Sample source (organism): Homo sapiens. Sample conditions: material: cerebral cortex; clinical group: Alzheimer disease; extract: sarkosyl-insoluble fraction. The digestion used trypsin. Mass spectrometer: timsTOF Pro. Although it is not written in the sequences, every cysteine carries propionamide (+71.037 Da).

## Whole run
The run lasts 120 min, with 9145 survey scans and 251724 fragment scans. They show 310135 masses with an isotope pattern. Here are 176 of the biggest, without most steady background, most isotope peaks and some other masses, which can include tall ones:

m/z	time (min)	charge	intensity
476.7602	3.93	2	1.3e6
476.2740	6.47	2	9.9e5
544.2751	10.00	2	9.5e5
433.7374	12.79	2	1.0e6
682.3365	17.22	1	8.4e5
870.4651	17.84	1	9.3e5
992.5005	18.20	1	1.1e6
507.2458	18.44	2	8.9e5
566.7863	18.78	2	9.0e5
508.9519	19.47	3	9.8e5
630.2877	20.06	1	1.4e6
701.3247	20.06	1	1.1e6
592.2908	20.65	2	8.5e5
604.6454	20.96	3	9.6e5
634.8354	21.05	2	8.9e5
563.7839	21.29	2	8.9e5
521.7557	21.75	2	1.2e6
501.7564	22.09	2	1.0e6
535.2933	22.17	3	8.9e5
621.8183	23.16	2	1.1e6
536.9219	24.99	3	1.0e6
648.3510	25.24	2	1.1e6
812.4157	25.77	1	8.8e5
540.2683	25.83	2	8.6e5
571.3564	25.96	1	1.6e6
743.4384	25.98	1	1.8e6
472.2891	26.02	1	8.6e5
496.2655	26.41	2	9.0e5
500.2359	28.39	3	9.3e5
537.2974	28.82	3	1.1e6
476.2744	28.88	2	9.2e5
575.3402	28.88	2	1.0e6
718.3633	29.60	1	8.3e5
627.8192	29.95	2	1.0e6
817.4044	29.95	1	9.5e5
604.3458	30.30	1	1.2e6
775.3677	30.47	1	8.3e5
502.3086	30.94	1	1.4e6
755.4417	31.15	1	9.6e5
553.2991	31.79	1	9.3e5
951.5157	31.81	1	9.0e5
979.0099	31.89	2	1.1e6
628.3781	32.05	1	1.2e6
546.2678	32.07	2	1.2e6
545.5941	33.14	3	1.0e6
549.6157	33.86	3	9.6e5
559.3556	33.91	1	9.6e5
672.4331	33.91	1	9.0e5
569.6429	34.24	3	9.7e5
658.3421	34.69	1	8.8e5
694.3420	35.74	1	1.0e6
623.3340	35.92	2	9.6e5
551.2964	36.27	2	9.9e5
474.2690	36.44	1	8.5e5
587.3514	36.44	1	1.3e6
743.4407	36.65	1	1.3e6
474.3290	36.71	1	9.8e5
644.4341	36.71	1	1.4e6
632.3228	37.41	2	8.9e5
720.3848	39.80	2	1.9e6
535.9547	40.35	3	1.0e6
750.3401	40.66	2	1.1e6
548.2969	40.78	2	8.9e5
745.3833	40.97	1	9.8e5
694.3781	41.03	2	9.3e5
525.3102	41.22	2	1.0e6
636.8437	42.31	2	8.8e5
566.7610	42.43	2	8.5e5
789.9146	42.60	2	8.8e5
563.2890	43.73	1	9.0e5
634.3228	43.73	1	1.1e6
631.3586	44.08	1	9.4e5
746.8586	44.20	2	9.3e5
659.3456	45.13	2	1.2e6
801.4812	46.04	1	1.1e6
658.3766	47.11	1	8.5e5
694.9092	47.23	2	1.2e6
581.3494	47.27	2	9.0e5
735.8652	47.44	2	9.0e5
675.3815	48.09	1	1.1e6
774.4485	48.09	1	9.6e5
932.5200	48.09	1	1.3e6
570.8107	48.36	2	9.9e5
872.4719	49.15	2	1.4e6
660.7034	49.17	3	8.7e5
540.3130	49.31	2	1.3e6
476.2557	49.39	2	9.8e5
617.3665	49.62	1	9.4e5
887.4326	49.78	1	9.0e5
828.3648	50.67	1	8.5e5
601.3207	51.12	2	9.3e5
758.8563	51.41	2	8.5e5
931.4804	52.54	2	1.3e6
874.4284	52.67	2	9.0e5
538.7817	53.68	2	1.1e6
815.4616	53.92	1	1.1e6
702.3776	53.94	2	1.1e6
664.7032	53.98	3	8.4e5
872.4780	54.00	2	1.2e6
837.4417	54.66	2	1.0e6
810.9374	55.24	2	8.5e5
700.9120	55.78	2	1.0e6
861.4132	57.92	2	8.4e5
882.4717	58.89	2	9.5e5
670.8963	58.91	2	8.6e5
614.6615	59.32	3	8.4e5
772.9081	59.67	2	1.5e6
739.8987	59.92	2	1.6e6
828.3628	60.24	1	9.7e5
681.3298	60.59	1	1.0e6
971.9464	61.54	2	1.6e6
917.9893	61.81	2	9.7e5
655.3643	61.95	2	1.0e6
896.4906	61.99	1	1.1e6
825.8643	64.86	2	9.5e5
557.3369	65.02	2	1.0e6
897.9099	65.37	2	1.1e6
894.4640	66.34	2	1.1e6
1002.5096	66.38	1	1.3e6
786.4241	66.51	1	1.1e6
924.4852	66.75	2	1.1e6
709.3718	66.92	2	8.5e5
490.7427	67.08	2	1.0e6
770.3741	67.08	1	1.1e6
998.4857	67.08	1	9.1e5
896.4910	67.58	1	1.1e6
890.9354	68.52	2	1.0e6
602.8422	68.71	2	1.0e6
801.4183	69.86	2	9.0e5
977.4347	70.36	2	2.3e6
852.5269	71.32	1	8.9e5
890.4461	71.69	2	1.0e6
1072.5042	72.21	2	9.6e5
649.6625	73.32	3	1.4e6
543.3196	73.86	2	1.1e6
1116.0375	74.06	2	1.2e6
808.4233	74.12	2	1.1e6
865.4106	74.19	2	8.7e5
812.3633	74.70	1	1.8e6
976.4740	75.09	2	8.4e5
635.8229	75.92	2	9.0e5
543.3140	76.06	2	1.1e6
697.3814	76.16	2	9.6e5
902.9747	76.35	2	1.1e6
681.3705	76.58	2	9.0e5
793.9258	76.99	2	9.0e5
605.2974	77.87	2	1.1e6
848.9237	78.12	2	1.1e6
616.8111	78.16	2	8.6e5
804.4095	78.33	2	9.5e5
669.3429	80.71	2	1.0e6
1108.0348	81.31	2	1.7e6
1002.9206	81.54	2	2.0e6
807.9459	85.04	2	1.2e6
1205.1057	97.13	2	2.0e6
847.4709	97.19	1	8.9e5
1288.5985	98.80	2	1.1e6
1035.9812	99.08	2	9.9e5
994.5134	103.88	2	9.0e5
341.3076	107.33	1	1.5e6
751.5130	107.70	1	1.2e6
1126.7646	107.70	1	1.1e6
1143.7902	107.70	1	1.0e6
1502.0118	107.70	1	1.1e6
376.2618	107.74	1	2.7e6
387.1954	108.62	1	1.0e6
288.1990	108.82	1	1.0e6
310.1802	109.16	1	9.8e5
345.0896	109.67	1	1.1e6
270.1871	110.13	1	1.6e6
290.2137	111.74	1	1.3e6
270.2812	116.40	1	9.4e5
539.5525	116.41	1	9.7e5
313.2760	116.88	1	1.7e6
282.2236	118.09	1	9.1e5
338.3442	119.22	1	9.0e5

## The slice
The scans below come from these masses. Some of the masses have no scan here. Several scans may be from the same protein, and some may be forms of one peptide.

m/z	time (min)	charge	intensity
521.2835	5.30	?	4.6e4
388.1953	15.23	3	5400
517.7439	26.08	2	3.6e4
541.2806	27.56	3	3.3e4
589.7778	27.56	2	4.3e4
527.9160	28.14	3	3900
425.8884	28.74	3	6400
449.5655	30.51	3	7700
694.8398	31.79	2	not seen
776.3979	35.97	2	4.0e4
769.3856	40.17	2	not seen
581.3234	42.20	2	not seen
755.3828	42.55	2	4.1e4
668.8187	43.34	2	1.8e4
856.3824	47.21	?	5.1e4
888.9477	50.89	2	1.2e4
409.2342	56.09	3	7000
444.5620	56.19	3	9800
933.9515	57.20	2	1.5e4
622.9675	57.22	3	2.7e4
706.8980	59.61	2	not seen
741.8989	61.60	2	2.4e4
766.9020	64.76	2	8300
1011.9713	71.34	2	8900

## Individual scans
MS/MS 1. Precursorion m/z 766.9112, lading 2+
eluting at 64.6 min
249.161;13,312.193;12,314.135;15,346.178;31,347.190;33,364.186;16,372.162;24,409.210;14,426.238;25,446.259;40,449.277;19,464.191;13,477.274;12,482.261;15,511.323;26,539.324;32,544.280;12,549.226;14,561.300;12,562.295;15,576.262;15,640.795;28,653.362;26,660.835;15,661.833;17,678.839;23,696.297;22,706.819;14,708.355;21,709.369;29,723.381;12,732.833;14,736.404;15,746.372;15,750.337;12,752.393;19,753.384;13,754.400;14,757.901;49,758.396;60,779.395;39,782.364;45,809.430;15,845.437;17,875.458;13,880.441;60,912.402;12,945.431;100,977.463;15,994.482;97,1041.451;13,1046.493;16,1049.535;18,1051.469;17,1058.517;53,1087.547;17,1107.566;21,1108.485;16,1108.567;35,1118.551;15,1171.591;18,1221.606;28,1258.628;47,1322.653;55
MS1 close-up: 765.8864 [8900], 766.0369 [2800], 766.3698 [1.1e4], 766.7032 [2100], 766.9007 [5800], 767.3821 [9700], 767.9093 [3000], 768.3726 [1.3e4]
What each peak is:
347.190  y3+
446.259  y4+
708.355  y6+
779.395  y7+
880.441  y8+
994.482  y9+
1107.566  y10+
1221.606  y11+
1322.653  y12+
661.833  y12++
312.193  b3+
426.238  b4+
539.324  b5+
653.362  b6+
754.400  b7+
1087.547  b10+
977.463  y9-NH3+
709.369  y13-H2O++
409.210  b4-NH3+
736.404  b7-H2O+
511.323  a5+
757.901  precursor-H2O++
758.396  precursor-NH3++
Possible peptides:
#1 PLTNLNTAFDVAEK (99%)
Protein: Alpha-actinin-1 (ACTN1, P12814)

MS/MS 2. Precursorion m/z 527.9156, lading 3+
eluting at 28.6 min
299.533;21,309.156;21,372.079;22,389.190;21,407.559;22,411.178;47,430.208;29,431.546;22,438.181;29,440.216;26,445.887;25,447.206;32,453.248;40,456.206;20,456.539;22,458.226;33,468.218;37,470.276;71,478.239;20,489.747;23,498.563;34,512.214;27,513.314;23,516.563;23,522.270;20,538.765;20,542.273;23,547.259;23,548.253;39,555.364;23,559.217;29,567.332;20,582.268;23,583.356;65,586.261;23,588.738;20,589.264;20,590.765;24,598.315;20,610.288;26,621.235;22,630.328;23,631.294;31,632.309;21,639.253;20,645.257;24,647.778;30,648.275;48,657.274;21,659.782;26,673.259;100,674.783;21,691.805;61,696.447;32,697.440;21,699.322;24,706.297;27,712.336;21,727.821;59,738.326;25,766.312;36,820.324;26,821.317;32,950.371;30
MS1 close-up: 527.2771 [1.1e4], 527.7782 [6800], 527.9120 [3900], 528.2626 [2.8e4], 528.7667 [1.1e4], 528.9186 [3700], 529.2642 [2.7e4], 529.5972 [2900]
What each peak is: no ion series assigned
Possible peptides: none found

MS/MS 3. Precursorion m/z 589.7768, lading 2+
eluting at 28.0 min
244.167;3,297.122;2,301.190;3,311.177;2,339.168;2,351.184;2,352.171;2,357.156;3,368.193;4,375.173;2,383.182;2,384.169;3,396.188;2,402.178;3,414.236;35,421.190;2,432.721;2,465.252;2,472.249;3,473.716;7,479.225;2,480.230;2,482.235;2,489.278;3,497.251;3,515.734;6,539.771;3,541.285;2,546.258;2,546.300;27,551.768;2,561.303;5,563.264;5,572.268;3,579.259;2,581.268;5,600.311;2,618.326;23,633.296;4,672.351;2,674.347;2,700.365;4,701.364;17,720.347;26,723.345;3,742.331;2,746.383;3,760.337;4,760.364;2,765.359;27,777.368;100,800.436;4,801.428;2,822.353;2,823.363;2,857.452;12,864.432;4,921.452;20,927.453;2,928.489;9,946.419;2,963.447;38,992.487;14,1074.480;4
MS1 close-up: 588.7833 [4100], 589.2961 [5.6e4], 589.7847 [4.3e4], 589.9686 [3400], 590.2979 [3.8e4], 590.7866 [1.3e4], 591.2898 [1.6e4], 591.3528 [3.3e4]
What each peak is:
489.278  y4+
546.300  y5+
720.347  y6+
777.368  y7+
963.447  y8+
402.178  b3+
472.249  y4-NH3+
760.337  y7-NH3+
946.419  y8-NH3+
473.716  y8-NH3++
384.169  b3-H2O+
Possible peptides:
#1 NTWGCGNSLR (99%)
Protein: Prelamin-A/C (LMNA, P02545)

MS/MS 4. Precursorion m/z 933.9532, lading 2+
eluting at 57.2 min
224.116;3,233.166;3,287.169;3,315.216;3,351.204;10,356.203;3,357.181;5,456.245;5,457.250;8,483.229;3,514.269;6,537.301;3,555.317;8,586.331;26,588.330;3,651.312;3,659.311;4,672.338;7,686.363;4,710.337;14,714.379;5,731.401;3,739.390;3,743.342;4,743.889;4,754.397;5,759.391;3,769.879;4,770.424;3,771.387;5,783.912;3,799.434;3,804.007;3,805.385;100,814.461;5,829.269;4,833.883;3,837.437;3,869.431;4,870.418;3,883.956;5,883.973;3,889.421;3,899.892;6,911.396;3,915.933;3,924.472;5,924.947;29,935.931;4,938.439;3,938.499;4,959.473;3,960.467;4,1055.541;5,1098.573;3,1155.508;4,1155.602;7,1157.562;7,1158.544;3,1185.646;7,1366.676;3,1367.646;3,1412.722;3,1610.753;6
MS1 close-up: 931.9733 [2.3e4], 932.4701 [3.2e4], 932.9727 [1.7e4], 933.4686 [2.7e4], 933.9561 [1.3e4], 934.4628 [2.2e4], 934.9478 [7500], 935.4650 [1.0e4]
What each peak is:
351.204  y3+
514.269  y4+
672.338  y6+
959.473  y8+
1157.562  y10+
805.385  y14++
869.431  y15++
710.337  b6+
924.947  precursor-H2O++
Possible peptides:
#1 EKPPEEPTTWTGYFGK (90%)
Protein: WD repeat domain phosphoinositide-interacting protein 2 (WIPI2, Q9Y4P8)

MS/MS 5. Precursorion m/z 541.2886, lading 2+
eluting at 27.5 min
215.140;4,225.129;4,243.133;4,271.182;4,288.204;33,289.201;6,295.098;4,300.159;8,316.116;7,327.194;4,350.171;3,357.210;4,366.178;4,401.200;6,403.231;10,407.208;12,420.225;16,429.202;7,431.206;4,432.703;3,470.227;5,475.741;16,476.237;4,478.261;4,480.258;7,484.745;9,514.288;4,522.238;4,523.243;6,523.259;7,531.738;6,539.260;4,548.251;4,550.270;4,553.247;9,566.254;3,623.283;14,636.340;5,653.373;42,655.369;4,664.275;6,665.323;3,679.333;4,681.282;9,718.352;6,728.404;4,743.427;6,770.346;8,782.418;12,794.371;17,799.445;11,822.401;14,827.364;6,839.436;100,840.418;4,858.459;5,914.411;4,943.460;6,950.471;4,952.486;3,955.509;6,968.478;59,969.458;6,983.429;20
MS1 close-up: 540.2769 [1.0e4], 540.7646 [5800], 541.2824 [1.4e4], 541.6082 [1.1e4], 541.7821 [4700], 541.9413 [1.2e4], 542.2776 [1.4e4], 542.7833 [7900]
What each peak is:
288.204  y2+
403.231  y3+
653.373  y5+
327.194  y5++
782.418  y6+
839.436  y7+
420.225  y7++
968.478  y8+
484.745  y8++
243.133  b2+
300.159  b3+
429.202  b4+
679.333  b6+
794.371  b7+
271.182  y2-NH3+
523.259  y4-NH3+
636.340  y5-NH3+
822.401  y7-NH3+
950.471  y8-H2O+
475.741  y8-H2O++
476.237  y8-NH3++
215.140  a2+
316.116  int EGE
366.178  int LHD
Possible peptides:
#1 LEGELHDLR (99%)
Protein: Prelamin-A/C (LMNA, P02545)

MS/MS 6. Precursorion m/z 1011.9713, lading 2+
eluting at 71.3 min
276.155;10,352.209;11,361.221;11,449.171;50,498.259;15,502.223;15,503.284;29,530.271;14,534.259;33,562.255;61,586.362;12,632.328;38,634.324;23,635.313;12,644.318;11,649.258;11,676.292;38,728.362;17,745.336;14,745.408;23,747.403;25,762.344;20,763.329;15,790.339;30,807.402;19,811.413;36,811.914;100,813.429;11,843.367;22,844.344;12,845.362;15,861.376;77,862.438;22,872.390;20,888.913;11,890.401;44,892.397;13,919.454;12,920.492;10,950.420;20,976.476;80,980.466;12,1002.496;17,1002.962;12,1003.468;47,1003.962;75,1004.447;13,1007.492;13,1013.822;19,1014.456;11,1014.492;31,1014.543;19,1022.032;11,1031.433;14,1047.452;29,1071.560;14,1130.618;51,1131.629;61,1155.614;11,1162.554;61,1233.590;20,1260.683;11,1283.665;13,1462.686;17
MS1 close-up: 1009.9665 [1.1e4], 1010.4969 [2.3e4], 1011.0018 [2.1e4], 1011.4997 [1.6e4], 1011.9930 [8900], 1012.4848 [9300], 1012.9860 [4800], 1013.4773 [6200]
What each peak is:
276.155  y2+
503.284  y4+
632.328  y5+
745.408  y6+
919.454  y7+
976.476  y8+
1162.554  y9+
1233.590  y10+
888.913  y15++
449.171  b4+
562.255  b5+
676.292  b6+
790.339  b7+
861.376  b8+
1047.452  b9+
498.259  b5-CH4SO+
843.367  b8-H2O+
844.344  b8-NH3+
534.259  a5+
1002.962  precursor-H2O++
Possible peptides:
#1 M[Oxidation]VSDINNAWGCLEQVEK (99%)
Protein: Alpha-actinin-1 (ACTN1, P12814)
Probably co-isolated: AGGSASAM[Oxidation]LQPLLDNQVGFK/2 at m/z 1010.51, with b7+ 502.223, b8+ 649.258, b9+ 762.344, y7+ 807.402, b10+ 890.401, y10+ 1130.618

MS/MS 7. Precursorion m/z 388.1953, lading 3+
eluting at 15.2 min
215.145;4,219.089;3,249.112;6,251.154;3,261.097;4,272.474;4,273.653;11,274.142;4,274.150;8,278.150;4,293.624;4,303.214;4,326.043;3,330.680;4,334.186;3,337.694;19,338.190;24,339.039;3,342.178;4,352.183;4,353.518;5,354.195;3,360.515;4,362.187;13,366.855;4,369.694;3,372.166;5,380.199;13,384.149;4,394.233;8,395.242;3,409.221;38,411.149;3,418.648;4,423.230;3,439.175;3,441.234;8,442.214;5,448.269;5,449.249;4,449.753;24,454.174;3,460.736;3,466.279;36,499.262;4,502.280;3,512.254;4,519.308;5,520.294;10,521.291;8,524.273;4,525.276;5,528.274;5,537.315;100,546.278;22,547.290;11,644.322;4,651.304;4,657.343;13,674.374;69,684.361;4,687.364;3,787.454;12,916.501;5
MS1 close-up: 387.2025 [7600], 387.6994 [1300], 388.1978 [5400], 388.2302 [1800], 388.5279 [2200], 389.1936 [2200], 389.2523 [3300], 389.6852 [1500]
What each peak is:
303.214  y2+
466.279  y3+
537.315  y4+
674.374  y5+
337.694  y5++
787.454  y6+
394.233  y6++
916.501  y7+
524.273  y8++
448.269  y3-H2O+
449.249  y3-NH3+
519.308  y4-H2O+
520.294  y4-NH3+
657.343  y5-NH3+
449.753  y7-H2O++
372.166  int HAY
Possible peptides:
#1 DMEIHAYRK (99%)
Protein: Prelamin-A/C (LMNA, P02545)

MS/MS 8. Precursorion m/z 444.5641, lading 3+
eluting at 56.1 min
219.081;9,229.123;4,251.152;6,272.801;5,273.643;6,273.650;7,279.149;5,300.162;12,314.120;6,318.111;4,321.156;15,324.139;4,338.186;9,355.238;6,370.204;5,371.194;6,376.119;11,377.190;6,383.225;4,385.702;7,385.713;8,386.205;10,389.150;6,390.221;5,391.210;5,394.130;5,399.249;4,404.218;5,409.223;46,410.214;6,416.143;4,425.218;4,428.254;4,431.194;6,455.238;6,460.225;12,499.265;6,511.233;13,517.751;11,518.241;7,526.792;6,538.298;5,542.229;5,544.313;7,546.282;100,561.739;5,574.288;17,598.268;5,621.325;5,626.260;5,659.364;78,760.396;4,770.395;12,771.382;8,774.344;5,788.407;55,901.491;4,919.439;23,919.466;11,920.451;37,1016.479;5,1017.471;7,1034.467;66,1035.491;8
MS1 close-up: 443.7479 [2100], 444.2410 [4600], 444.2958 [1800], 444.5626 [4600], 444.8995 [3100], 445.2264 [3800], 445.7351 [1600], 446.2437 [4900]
What each peak is:
338.186  y2+
409.223  y3+
546.282  y4+
273.643  y4++
659.364  y5+
788.407  y6+
919.439  y7+
460.225  y7++
1034.467  y8+
574.288  y9++
321.156  y2-NH3+
391.210  y3-H2O+
770.395  y6-H2O+
771.382  y6-NH3+
385.702  y6-H2O++
1016.479  y8-H2O+
251.152  int IH
376.119  int DME
431.194  int ALDM
511.233  int MEIH
Possible peptides:
#1 LALDMEIHAYR (99%)
Protein: Prelamin-A/C (LMNA, P02545)

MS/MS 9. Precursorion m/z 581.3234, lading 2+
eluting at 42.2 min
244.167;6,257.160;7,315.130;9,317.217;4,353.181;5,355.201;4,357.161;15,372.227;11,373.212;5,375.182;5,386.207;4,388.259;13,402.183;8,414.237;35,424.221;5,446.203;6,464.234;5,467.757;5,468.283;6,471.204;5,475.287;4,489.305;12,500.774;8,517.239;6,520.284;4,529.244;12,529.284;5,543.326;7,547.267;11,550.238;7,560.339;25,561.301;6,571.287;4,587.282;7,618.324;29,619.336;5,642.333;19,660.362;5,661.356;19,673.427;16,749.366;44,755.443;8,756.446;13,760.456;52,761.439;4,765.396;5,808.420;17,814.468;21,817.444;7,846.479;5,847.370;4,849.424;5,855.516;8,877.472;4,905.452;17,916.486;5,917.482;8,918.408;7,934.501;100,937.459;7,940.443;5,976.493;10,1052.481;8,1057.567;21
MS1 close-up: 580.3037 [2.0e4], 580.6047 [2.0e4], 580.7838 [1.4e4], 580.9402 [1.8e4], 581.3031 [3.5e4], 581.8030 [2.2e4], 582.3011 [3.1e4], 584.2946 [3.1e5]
What each peak is:
388.259  y3+
489.305  y4+
560.339  y5+
673.427  y6+
760.456  y7+
934.501  y8+
467.757  y8++
402.183  b3+
257.160  y2-H2O+
916.486  y8-H2O+
917.482  y8-NH3+
471.204  b4-H2O+
373.212  int SLAT
414.237  int ATIQ
Possible peptides:
#1 NICSLATIQK (99%)
Protein: WD repeat domain phosphoinositide-interacting protein 2 (WIPI2, Q9Y4P8)

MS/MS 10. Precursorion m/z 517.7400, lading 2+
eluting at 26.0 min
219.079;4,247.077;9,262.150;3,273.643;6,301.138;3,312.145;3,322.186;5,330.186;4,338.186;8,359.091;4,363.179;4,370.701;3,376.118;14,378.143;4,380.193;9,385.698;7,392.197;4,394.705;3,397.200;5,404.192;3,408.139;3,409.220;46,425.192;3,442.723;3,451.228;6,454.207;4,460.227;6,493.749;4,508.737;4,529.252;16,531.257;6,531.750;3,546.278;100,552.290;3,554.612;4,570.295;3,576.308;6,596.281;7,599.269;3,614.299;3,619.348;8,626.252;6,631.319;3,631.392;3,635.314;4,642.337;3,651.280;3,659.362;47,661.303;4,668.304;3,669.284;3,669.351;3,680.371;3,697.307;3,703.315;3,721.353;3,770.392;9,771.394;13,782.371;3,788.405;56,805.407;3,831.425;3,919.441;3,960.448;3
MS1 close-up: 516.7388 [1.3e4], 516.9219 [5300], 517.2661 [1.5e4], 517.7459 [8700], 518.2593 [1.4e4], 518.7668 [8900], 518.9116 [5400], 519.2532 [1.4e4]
Against scan 7, the neutral mass is about 128.10 Da lighter. Shifted by that mass, divided by the ion's charge: that scan's y3+ to 338.186 (y2+ here), y4+ to 409.220 (y3+ here), y5+ to 546.278 (y4+ here), y5++ to 273.643 (y4++ here), y6+ to 659.362 (y5+ here).
What each peak is:
338.186  y2+
409.220  y3+
546.278  y4+
273.643  y4++
659.362  y5+
330.186  y5++
788.405  y6+
394.705  y6++
919.441  y7+
460.227  y7++
247.077  b2+
376.118  b3+
626.252  b5+
697.307  b6+
392.197  y3-NH3+
529.252  y4-NH3+
642.337  y5-NH3+
770.392  y6-H2O+
385.698  y6-H2O++
451.228  y7-H2O++
219.079  a2+
508.737  precursor-H2O++
322.186  int IHA
380.193  int EIH
Possible peptides:
#1 DMEIHAYR (99%)
Protein: Prelamin-A/C (LMNA, P02545)

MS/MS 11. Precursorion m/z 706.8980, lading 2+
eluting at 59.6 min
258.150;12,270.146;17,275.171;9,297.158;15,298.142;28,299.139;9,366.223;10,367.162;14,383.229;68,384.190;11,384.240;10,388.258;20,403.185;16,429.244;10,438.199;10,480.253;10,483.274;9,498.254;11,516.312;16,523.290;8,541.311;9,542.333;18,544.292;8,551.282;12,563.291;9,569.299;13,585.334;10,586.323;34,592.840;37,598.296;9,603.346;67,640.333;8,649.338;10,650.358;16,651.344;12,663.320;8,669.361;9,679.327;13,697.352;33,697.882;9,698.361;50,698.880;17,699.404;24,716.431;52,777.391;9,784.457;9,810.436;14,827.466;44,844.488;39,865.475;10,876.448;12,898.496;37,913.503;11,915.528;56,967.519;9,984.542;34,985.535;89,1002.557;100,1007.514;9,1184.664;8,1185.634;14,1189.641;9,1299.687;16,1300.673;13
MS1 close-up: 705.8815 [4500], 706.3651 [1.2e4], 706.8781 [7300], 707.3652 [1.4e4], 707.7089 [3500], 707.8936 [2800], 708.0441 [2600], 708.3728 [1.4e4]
What each peak is:
275.171  y2+
388.258  y3+
516.312  y4+
603.346  y5+
716.431  y6+
844.488  y7+
915.528  y8+
1002.557  y9+
1184.664  y11+
592.840  y11++
1299.687  y12+
298.142  b3+
498.254  b5+
569.299  b6+
697.352  b7+
810.436  b8+
585.334  y5-H2O+
586.323  y5-NH3+
699.404  y6-NH3+
827.466  y7-NH3+
898.496  y8-NH3+
984.542  y9-H2O+
985.535  y9-NH3+
551.282  b6-H2O+
1007.514  b10-H2O+
270.146  a3+
669.361  a7+
697.882  precursor-H2O++
Possible peptides:
#1 IDS[Dehydrated]LSAQLSQLQK (70%)
#2 ID[Dehydrated]SLSAQLSQLQK (10%)
The site of the modification is ambiguous.
Protein: Prelamin-A/C (LMNA, P02545)

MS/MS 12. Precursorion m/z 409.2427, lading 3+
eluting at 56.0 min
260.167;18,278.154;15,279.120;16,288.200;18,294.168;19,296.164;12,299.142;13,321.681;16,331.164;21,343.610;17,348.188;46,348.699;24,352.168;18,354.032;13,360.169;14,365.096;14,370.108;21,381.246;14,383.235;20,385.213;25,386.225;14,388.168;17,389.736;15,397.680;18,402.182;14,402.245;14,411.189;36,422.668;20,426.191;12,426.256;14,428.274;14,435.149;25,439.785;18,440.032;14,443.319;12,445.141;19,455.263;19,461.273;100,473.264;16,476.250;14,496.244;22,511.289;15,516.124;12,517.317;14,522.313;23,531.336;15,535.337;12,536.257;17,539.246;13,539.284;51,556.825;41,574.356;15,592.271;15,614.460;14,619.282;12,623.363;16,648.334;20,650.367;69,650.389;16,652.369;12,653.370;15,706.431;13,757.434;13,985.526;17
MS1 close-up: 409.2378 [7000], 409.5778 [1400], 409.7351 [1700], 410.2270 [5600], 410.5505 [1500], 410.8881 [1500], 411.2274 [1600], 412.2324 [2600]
What each peak is:
348.188  y3+
461.273  y4+
574.356  y5+
556.825  y10++
652.369  b6+
383.235  b7++
331.164  y3-NH3+
Possible peptides:
#1 LKD[Dehydrated]LEALLNSK (20%)
#2 LKDLE[Dehydrated]ALLNSK (10%)
The site of the modification is ambiguous.
Protein: Prelamin-A/C (LMNA, P02545), if the peptide is right

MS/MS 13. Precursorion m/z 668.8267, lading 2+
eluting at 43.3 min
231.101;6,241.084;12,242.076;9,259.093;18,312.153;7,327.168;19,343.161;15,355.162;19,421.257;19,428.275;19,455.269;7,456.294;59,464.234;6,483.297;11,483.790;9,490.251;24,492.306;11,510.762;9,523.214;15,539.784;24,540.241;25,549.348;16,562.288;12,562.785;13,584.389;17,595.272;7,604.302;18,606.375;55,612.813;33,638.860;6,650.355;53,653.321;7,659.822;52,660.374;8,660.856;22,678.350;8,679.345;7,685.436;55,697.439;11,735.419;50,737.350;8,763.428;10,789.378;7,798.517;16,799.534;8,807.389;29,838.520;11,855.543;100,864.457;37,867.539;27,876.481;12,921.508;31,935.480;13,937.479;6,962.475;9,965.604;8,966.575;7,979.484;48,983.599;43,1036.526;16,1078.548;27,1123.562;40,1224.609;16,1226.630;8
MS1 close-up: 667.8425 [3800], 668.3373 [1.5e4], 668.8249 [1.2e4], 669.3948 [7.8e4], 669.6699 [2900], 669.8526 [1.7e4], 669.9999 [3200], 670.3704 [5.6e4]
What each peak is:
421.257  y3+
549.348  y4+
606.375  y5+
735.419  y6+
864.457  y7+
979.484  y8+
490.251  y8++
1078.548  y9+
539.784  y9++
604.302  y10++
259.093  b2+
241.084  b2-H2O+
231.101  a2+
659.822  precursor-H2O++
Possible peptides:
#1 EEVDEEGKFVR (99%)
Protein: Prelamin-A/C (LMNA, P02545)

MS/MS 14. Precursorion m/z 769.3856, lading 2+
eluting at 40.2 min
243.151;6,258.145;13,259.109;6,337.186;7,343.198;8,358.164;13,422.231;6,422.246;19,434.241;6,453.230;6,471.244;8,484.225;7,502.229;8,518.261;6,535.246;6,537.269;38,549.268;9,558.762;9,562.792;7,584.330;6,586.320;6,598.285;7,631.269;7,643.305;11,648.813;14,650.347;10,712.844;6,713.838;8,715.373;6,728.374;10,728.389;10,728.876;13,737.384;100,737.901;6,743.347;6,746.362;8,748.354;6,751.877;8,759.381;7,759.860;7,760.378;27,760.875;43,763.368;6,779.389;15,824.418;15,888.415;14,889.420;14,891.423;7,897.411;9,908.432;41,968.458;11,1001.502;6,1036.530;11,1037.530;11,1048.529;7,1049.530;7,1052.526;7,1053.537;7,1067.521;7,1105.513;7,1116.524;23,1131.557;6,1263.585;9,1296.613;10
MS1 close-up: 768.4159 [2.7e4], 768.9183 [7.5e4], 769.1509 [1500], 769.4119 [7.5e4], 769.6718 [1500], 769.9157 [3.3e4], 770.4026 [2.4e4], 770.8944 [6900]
What each peak is: no ion series assigned
Possible peptides: no confident match

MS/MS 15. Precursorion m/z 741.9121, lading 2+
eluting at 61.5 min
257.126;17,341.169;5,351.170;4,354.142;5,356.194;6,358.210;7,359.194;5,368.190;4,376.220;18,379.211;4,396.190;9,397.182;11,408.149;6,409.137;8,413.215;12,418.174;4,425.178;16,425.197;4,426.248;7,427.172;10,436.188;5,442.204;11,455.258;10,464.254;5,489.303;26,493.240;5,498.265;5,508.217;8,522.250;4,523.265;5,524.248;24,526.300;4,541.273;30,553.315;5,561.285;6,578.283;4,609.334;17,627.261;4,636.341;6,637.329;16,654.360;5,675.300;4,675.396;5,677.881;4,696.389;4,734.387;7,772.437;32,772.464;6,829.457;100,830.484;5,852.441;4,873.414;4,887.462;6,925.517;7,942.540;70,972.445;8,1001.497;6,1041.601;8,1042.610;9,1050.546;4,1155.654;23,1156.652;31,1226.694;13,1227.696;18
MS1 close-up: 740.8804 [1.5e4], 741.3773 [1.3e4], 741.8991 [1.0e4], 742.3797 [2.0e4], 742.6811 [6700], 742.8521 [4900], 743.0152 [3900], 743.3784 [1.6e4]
What each peak is:
376.220  y3+
489.303  y4+
772.437  y6+
829.457  y7+
942.540  y8+
1041.601  y9+
1155.654  y10+
1226.694  y11+
677.881  y12++
257.126  b3+
442.204  b5+
541.273  b6+
654.360  b7+
358.210  y3-H2O+
359.194  y3-NH3+
925.517  y8-NH3+
425.178  b5-NH3+
523.265  b6-H2O+
524.248  b6-NH3+
636.341  b7-H2O+
637.329  b7-NH3+
413.215  int QANV
1042.610  y9+ M+1
1156.652  y10+ M+1
1227.696  y11+ M+1
Possible peptides:
#1 GAQANVIGPWIQTK (99%)
Protein: Alpha-actinin-1 (ACTN1, P12814)

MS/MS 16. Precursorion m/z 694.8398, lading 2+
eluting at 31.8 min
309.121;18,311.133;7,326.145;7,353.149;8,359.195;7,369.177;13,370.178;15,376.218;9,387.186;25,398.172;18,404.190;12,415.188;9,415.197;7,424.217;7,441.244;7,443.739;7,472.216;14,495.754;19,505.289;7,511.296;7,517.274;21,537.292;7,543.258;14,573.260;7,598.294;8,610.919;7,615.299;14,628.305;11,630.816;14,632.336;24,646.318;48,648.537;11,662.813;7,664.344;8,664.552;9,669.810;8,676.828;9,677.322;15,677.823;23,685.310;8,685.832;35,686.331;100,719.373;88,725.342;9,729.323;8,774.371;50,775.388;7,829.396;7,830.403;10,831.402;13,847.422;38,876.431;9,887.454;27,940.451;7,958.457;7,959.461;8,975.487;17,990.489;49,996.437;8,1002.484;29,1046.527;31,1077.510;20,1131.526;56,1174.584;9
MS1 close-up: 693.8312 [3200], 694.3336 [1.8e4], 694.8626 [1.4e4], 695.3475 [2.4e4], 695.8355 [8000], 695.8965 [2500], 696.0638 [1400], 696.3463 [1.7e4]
What each peak is:
404.190  y3+
517.274  y4+
646.318  y5+
774.371  y6+
887.454  y7+
1002.484  y8+
1131.526  y9+
387.186  b3+
615.299  b5+
628.305  y5-H2O+
369.177  b3-H2O+
725.342  b6-H2O+
359.195  a3+
685.832  precursor-H2O++
686.331  precursor-NH3++
Possible peptides:
#1 EKEDLQELNDR (99%)
Protein: Prelamin-A/C (LMNA, P02545)

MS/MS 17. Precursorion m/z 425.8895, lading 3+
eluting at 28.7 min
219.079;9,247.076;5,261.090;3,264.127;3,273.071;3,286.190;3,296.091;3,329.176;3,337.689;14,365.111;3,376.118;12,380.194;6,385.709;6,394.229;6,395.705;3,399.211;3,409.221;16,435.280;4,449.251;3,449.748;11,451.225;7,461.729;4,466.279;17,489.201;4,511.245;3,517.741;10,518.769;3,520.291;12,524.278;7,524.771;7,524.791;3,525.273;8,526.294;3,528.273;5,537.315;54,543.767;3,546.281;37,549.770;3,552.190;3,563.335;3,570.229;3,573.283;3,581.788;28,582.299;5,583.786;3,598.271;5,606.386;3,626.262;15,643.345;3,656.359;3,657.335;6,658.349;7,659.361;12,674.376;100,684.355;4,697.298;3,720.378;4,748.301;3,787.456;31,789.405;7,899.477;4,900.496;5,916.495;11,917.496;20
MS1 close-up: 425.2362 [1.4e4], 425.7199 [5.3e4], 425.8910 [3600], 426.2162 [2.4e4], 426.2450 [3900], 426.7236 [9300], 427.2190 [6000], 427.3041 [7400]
Compared with scan 7, the neutral mass is about 113.08 Da heavier. Shared peaks include that scan's y3+, y4+, y5+, y5++, y6+, y6++, y7+ and y8++.
What each peak is:
466.279  y3+
537.315  y4+
674.376  y5+
337.689  y5++
787.456  y6+
394.229  y6++
916.495  y7+
524.278  y8++
581.788  y9++
489.201  b4+
286.190  y2-NH3+
449.251  y3-NH3+
520.291  y4-NH3+
657.335  y5-NH3+
329.176  y5-NH3++
899.477  y7-NH3+
449.748  y7-H2O++
573.283  y9-NH3++
219.079  int DM-CO
247.076  int DM
261.090  int ME
376.118  int DME
380.194  int EIH
Possible peptides:
#1 LDMEIHAYRK (99%)
Protein: Prelamin-A/C (LMNA, P02545)

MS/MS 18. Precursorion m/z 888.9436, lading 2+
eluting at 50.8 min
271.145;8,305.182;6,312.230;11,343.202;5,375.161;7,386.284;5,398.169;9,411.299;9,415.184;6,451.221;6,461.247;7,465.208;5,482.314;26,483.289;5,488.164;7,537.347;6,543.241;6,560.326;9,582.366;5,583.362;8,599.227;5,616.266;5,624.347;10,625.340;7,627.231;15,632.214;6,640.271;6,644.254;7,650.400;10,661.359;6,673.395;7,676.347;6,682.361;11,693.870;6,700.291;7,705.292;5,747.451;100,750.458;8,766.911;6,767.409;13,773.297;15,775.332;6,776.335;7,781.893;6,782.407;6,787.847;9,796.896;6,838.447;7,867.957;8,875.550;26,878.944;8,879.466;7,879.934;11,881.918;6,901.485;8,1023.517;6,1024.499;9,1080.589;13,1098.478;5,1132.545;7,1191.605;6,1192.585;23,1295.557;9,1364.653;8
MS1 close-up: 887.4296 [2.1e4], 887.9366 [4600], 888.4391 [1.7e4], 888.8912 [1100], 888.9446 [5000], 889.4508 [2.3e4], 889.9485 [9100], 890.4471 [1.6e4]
What each peak is:
482.314  y4+
650.400  y6+
747.451  y7+
875.550  y8+
624.347  y11++
766.911  y14++
415.184  b4+
644.254  b6+
773.297  b7+
627.231  b6-NH3+
879.934  precursor-H2O++
488.164  int DNEE
Possible peptides:
#1 [Acetyl]-SDGLDNEEKPPAPPLR (99%)
Protein: Serine/threonine-protein kinase PAK 3 (PAK3, O75914)

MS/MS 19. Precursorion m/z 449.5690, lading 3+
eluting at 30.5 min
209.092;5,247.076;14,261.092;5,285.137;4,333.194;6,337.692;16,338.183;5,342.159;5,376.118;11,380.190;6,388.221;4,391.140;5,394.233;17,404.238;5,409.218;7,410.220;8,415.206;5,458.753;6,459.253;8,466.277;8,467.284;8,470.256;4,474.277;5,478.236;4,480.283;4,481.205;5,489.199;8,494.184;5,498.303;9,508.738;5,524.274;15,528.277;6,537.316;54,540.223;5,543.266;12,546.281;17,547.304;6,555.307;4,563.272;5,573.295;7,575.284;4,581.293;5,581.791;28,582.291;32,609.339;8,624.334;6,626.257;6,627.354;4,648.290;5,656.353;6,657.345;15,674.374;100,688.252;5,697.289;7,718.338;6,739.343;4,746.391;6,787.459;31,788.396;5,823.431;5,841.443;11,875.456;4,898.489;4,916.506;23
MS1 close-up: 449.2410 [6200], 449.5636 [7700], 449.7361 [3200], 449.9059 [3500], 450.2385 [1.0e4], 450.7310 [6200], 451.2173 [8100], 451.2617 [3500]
Relative to scan 17, this peptide measures about 71.04 Da heavier. Recurring here: that scan's y4+, y5+, y5++, y6+, y6++, y7+, y8++ and y9++.
What each peak is:
466.277  y3+
537.316  y4+
674.374  y5+
337.692  y5++
787.459  y6+
394.233  y6++
916.506  y7+
458.753  y7++
524.274  y8++
581.791  y9++
657.345  y5-NH3+
898.489  y7-H2O+
247.076  int DM
261.092  int ME
376.118  int DME
380.190  int EIH
489.199  int LDME
582.291  y9++ M+1
Possible peptides:
#1 ALDMEIHAYRK (99%)
Protein: Prelamin-A/C (LMNA, P02545)

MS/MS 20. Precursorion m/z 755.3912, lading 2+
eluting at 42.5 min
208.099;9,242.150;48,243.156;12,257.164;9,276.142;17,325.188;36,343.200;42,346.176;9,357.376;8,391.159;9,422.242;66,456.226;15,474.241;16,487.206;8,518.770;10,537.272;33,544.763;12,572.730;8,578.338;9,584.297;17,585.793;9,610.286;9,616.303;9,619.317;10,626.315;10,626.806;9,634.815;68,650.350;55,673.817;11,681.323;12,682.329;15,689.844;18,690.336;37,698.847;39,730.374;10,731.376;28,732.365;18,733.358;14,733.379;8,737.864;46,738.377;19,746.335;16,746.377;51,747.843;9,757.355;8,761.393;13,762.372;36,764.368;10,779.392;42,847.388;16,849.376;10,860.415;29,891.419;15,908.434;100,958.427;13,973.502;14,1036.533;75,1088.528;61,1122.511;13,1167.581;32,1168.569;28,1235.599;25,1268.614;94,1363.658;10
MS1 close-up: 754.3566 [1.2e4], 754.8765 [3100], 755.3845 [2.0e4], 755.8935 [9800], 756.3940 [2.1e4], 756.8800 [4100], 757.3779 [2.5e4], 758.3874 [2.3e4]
What each peak is:
422.242  y3+
537.272  y4+
650.350  y5+
779.392  y6+
908.434  y7+
1036.533  y8+
518.770  y8++
1167.581  y9+
584.297  y9++
1268.614  y10+
634.815  y10++
698.847  y11++
242.150  b2+
343.200  b3+
474.241  b4+
731.376  b6+
860.415  b7+
973.502  b8+
1088.528  b9+
544.763  b9++
1235.599  b10+
1363.658  b11+
682.329  b11++
761.393  y6-H2O+
762.372  y6-NH3+
891.419  y7-NH3+
689.844  y11-H2O++
690.336  y11-NH3++
325.188  b3-H2O+
456.226  b4-H2O+
673.817  b11-NH3++
746.377  precursor-H2O++
391.159  int DFQ
487.206  int EELD
Possible peptides:
#1 LQTMKEELDFQK (99%)
Protein: Prelamin-A/C (LMNA, P02545)

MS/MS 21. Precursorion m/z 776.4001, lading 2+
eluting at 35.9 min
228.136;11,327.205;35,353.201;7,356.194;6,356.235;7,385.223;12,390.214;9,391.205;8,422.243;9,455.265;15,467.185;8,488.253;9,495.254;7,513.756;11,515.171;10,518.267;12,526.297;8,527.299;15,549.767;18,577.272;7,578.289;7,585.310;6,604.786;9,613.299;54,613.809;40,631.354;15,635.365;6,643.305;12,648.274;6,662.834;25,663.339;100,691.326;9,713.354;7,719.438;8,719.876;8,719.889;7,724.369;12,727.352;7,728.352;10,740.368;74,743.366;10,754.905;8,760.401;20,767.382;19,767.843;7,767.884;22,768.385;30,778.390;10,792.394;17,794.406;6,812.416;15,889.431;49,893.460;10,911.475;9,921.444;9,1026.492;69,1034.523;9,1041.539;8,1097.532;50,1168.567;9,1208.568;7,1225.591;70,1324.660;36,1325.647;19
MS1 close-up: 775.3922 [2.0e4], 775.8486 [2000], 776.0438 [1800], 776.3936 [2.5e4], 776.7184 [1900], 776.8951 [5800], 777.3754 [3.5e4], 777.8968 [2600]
What each peak is:
390.214  y3+
518.267  y4+
631.354  y5+
760.401  y6+
889.431  y7+
1026.492  y8+
513.756  y8++
1097.532  y9+
1168.567  y10+
1225.591  y11+
613.299  y11++
1324.660  y12+
662.834  y12++
228.136  b2+
327.205  b3+
455.265  b5+
526.297  b6+
792.394  b8+
921.444  b9+
1034.523  b10+
743.366  y6-NH3+
1208.568  y11-NH3+
604.786  y11-NH3++
767.382  precursor-H2O++
767.884  precursor-NH3++
467.185  int AHEE
768.385  precursor-NH3++ M+1
Possible peptides:
#1 NLVGAAHEELQQSR (99%)
Protein: Prelamin-A/C (LMNA, P02545)

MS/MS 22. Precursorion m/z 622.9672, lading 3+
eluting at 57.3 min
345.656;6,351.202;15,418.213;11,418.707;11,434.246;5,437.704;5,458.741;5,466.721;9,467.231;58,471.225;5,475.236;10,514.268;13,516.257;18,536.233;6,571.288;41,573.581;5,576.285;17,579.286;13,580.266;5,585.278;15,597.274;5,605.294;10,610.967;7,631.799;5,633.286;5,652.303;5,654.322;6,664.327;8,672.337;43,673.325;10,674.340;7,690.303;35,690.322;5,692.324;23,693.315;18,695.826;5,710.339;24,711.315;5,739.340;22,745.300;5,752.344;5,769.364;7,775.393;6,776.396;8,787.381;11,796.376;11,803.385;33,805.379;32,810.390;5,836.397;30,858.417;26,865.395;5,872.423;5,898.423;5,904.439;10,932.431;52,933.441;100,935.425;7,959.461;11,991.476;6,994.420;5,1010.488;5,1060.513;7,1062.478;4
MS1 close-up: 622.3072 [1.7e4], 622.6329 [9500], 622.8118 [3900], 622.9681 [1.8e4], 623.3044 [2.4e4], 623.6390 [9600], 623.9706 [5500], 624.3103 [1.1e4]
Same neutral mass as scan 4, at another charge and at about the same time. The peaks in common include scan 4's b6+, y3+, y4+, y6+, y8+ and y14++.
What each peak is:
351.202  y3+
514.268  y4+
571.288  y5+
672.337  y6+
858.417  y7+
959.461  y8+
1060.513  y9+
579.286  y10++
805.379  y14++
710.339  b6+
654.322  y6-H2O+
796.376  y14-H2O++
434.246  b4-H2O+
692.324  b6-H2O+
693.315  b6-NH3+
991.476  b9-H2O+
Possible peptides:
#1 EKPPEEPTTWTGYFGK (99%)
Protein: WD repeat domain phosphoinositide-interacting protein 2 (WIPI2, Q9Y4P8)

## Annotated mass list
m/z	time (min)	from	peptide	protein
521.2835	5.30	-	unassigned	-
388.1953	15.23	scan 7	DMEIHAYRK	LMNA
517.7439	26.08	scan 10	DMEIHAYR	LMNA
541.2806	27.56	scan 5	LEGELHDLR	LMNA
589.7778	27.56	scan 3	NTWGCGNSLR	LMNA
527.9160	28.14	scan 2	unassigned	-
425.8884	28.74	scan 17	LDMEIHAYRK	LMNA
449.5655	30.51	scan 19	ALDMEIHAYRK	LMNA
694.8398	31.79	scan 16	EKEDLQELNDR	LMNA
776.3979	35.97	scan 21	NLVGAAHEELQQSR	LMNA
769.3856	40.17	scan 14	unassigned	-
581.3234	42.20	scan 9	NICSLATIQK	WIPI2
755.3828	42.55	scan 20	LQTMKEELDFQK	LMNA
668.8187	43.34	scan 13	EEVDEEGKFVR	LMNA
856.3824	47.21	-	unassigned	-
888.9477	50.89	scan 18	[Acetyl]-SDGLDNEEKPPAPPLR	PAK3
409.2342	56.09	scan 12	LKD[Dehydrated]LEALLNSK (only a guess)	LMNA, if the peptide is right
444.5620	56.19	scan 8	LALDMEIHAYR	LMNA
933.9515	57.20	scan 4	EKPPEEPTTWTGYFGK	WIPI2
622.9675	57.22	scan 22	EKPPEEPTTWTGYFGK	WIPI2
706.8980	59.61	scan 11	IDS[Dehydrated]LSAQLSQLQK (site uncertain)	LMNA
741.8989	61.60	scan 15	GAQANVIGPWIQTK	ACTN1
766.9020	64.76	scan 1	PLTNLNTAFDVAEK	ACTN1
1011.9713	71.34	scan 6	M[Oxidation]VSDINNAWGCLEQVEK	ACTN1

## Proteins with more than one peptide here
- Scans 1, 6 and 15: 3 peptides of Alpha-actinin-1 (ACTN1, P12814). These scans cover residues 201-214, 360-376 and 636-649 of its 892 residues.
- Scans 3, 5, 7, 8, 10, 11, 13, 16, 17, 19, 20 and 21: 12 peptides of Prelamin-A/C (LMNA, P02545). These scans cover residues 31-41, 158-166, 197-208, 283-296, 299-311, 367-378, 443-453 and 518-527 of its 664 residues. Scan 12 may belong here too.
- Scans 4, 9 and 22: 2 peptides of WD repeat domain phosphoinositide-interacting protein 2 (WIPI2, Q9Y4P8). These scans cover residues 282-297 and 332-341 of its 454 residues.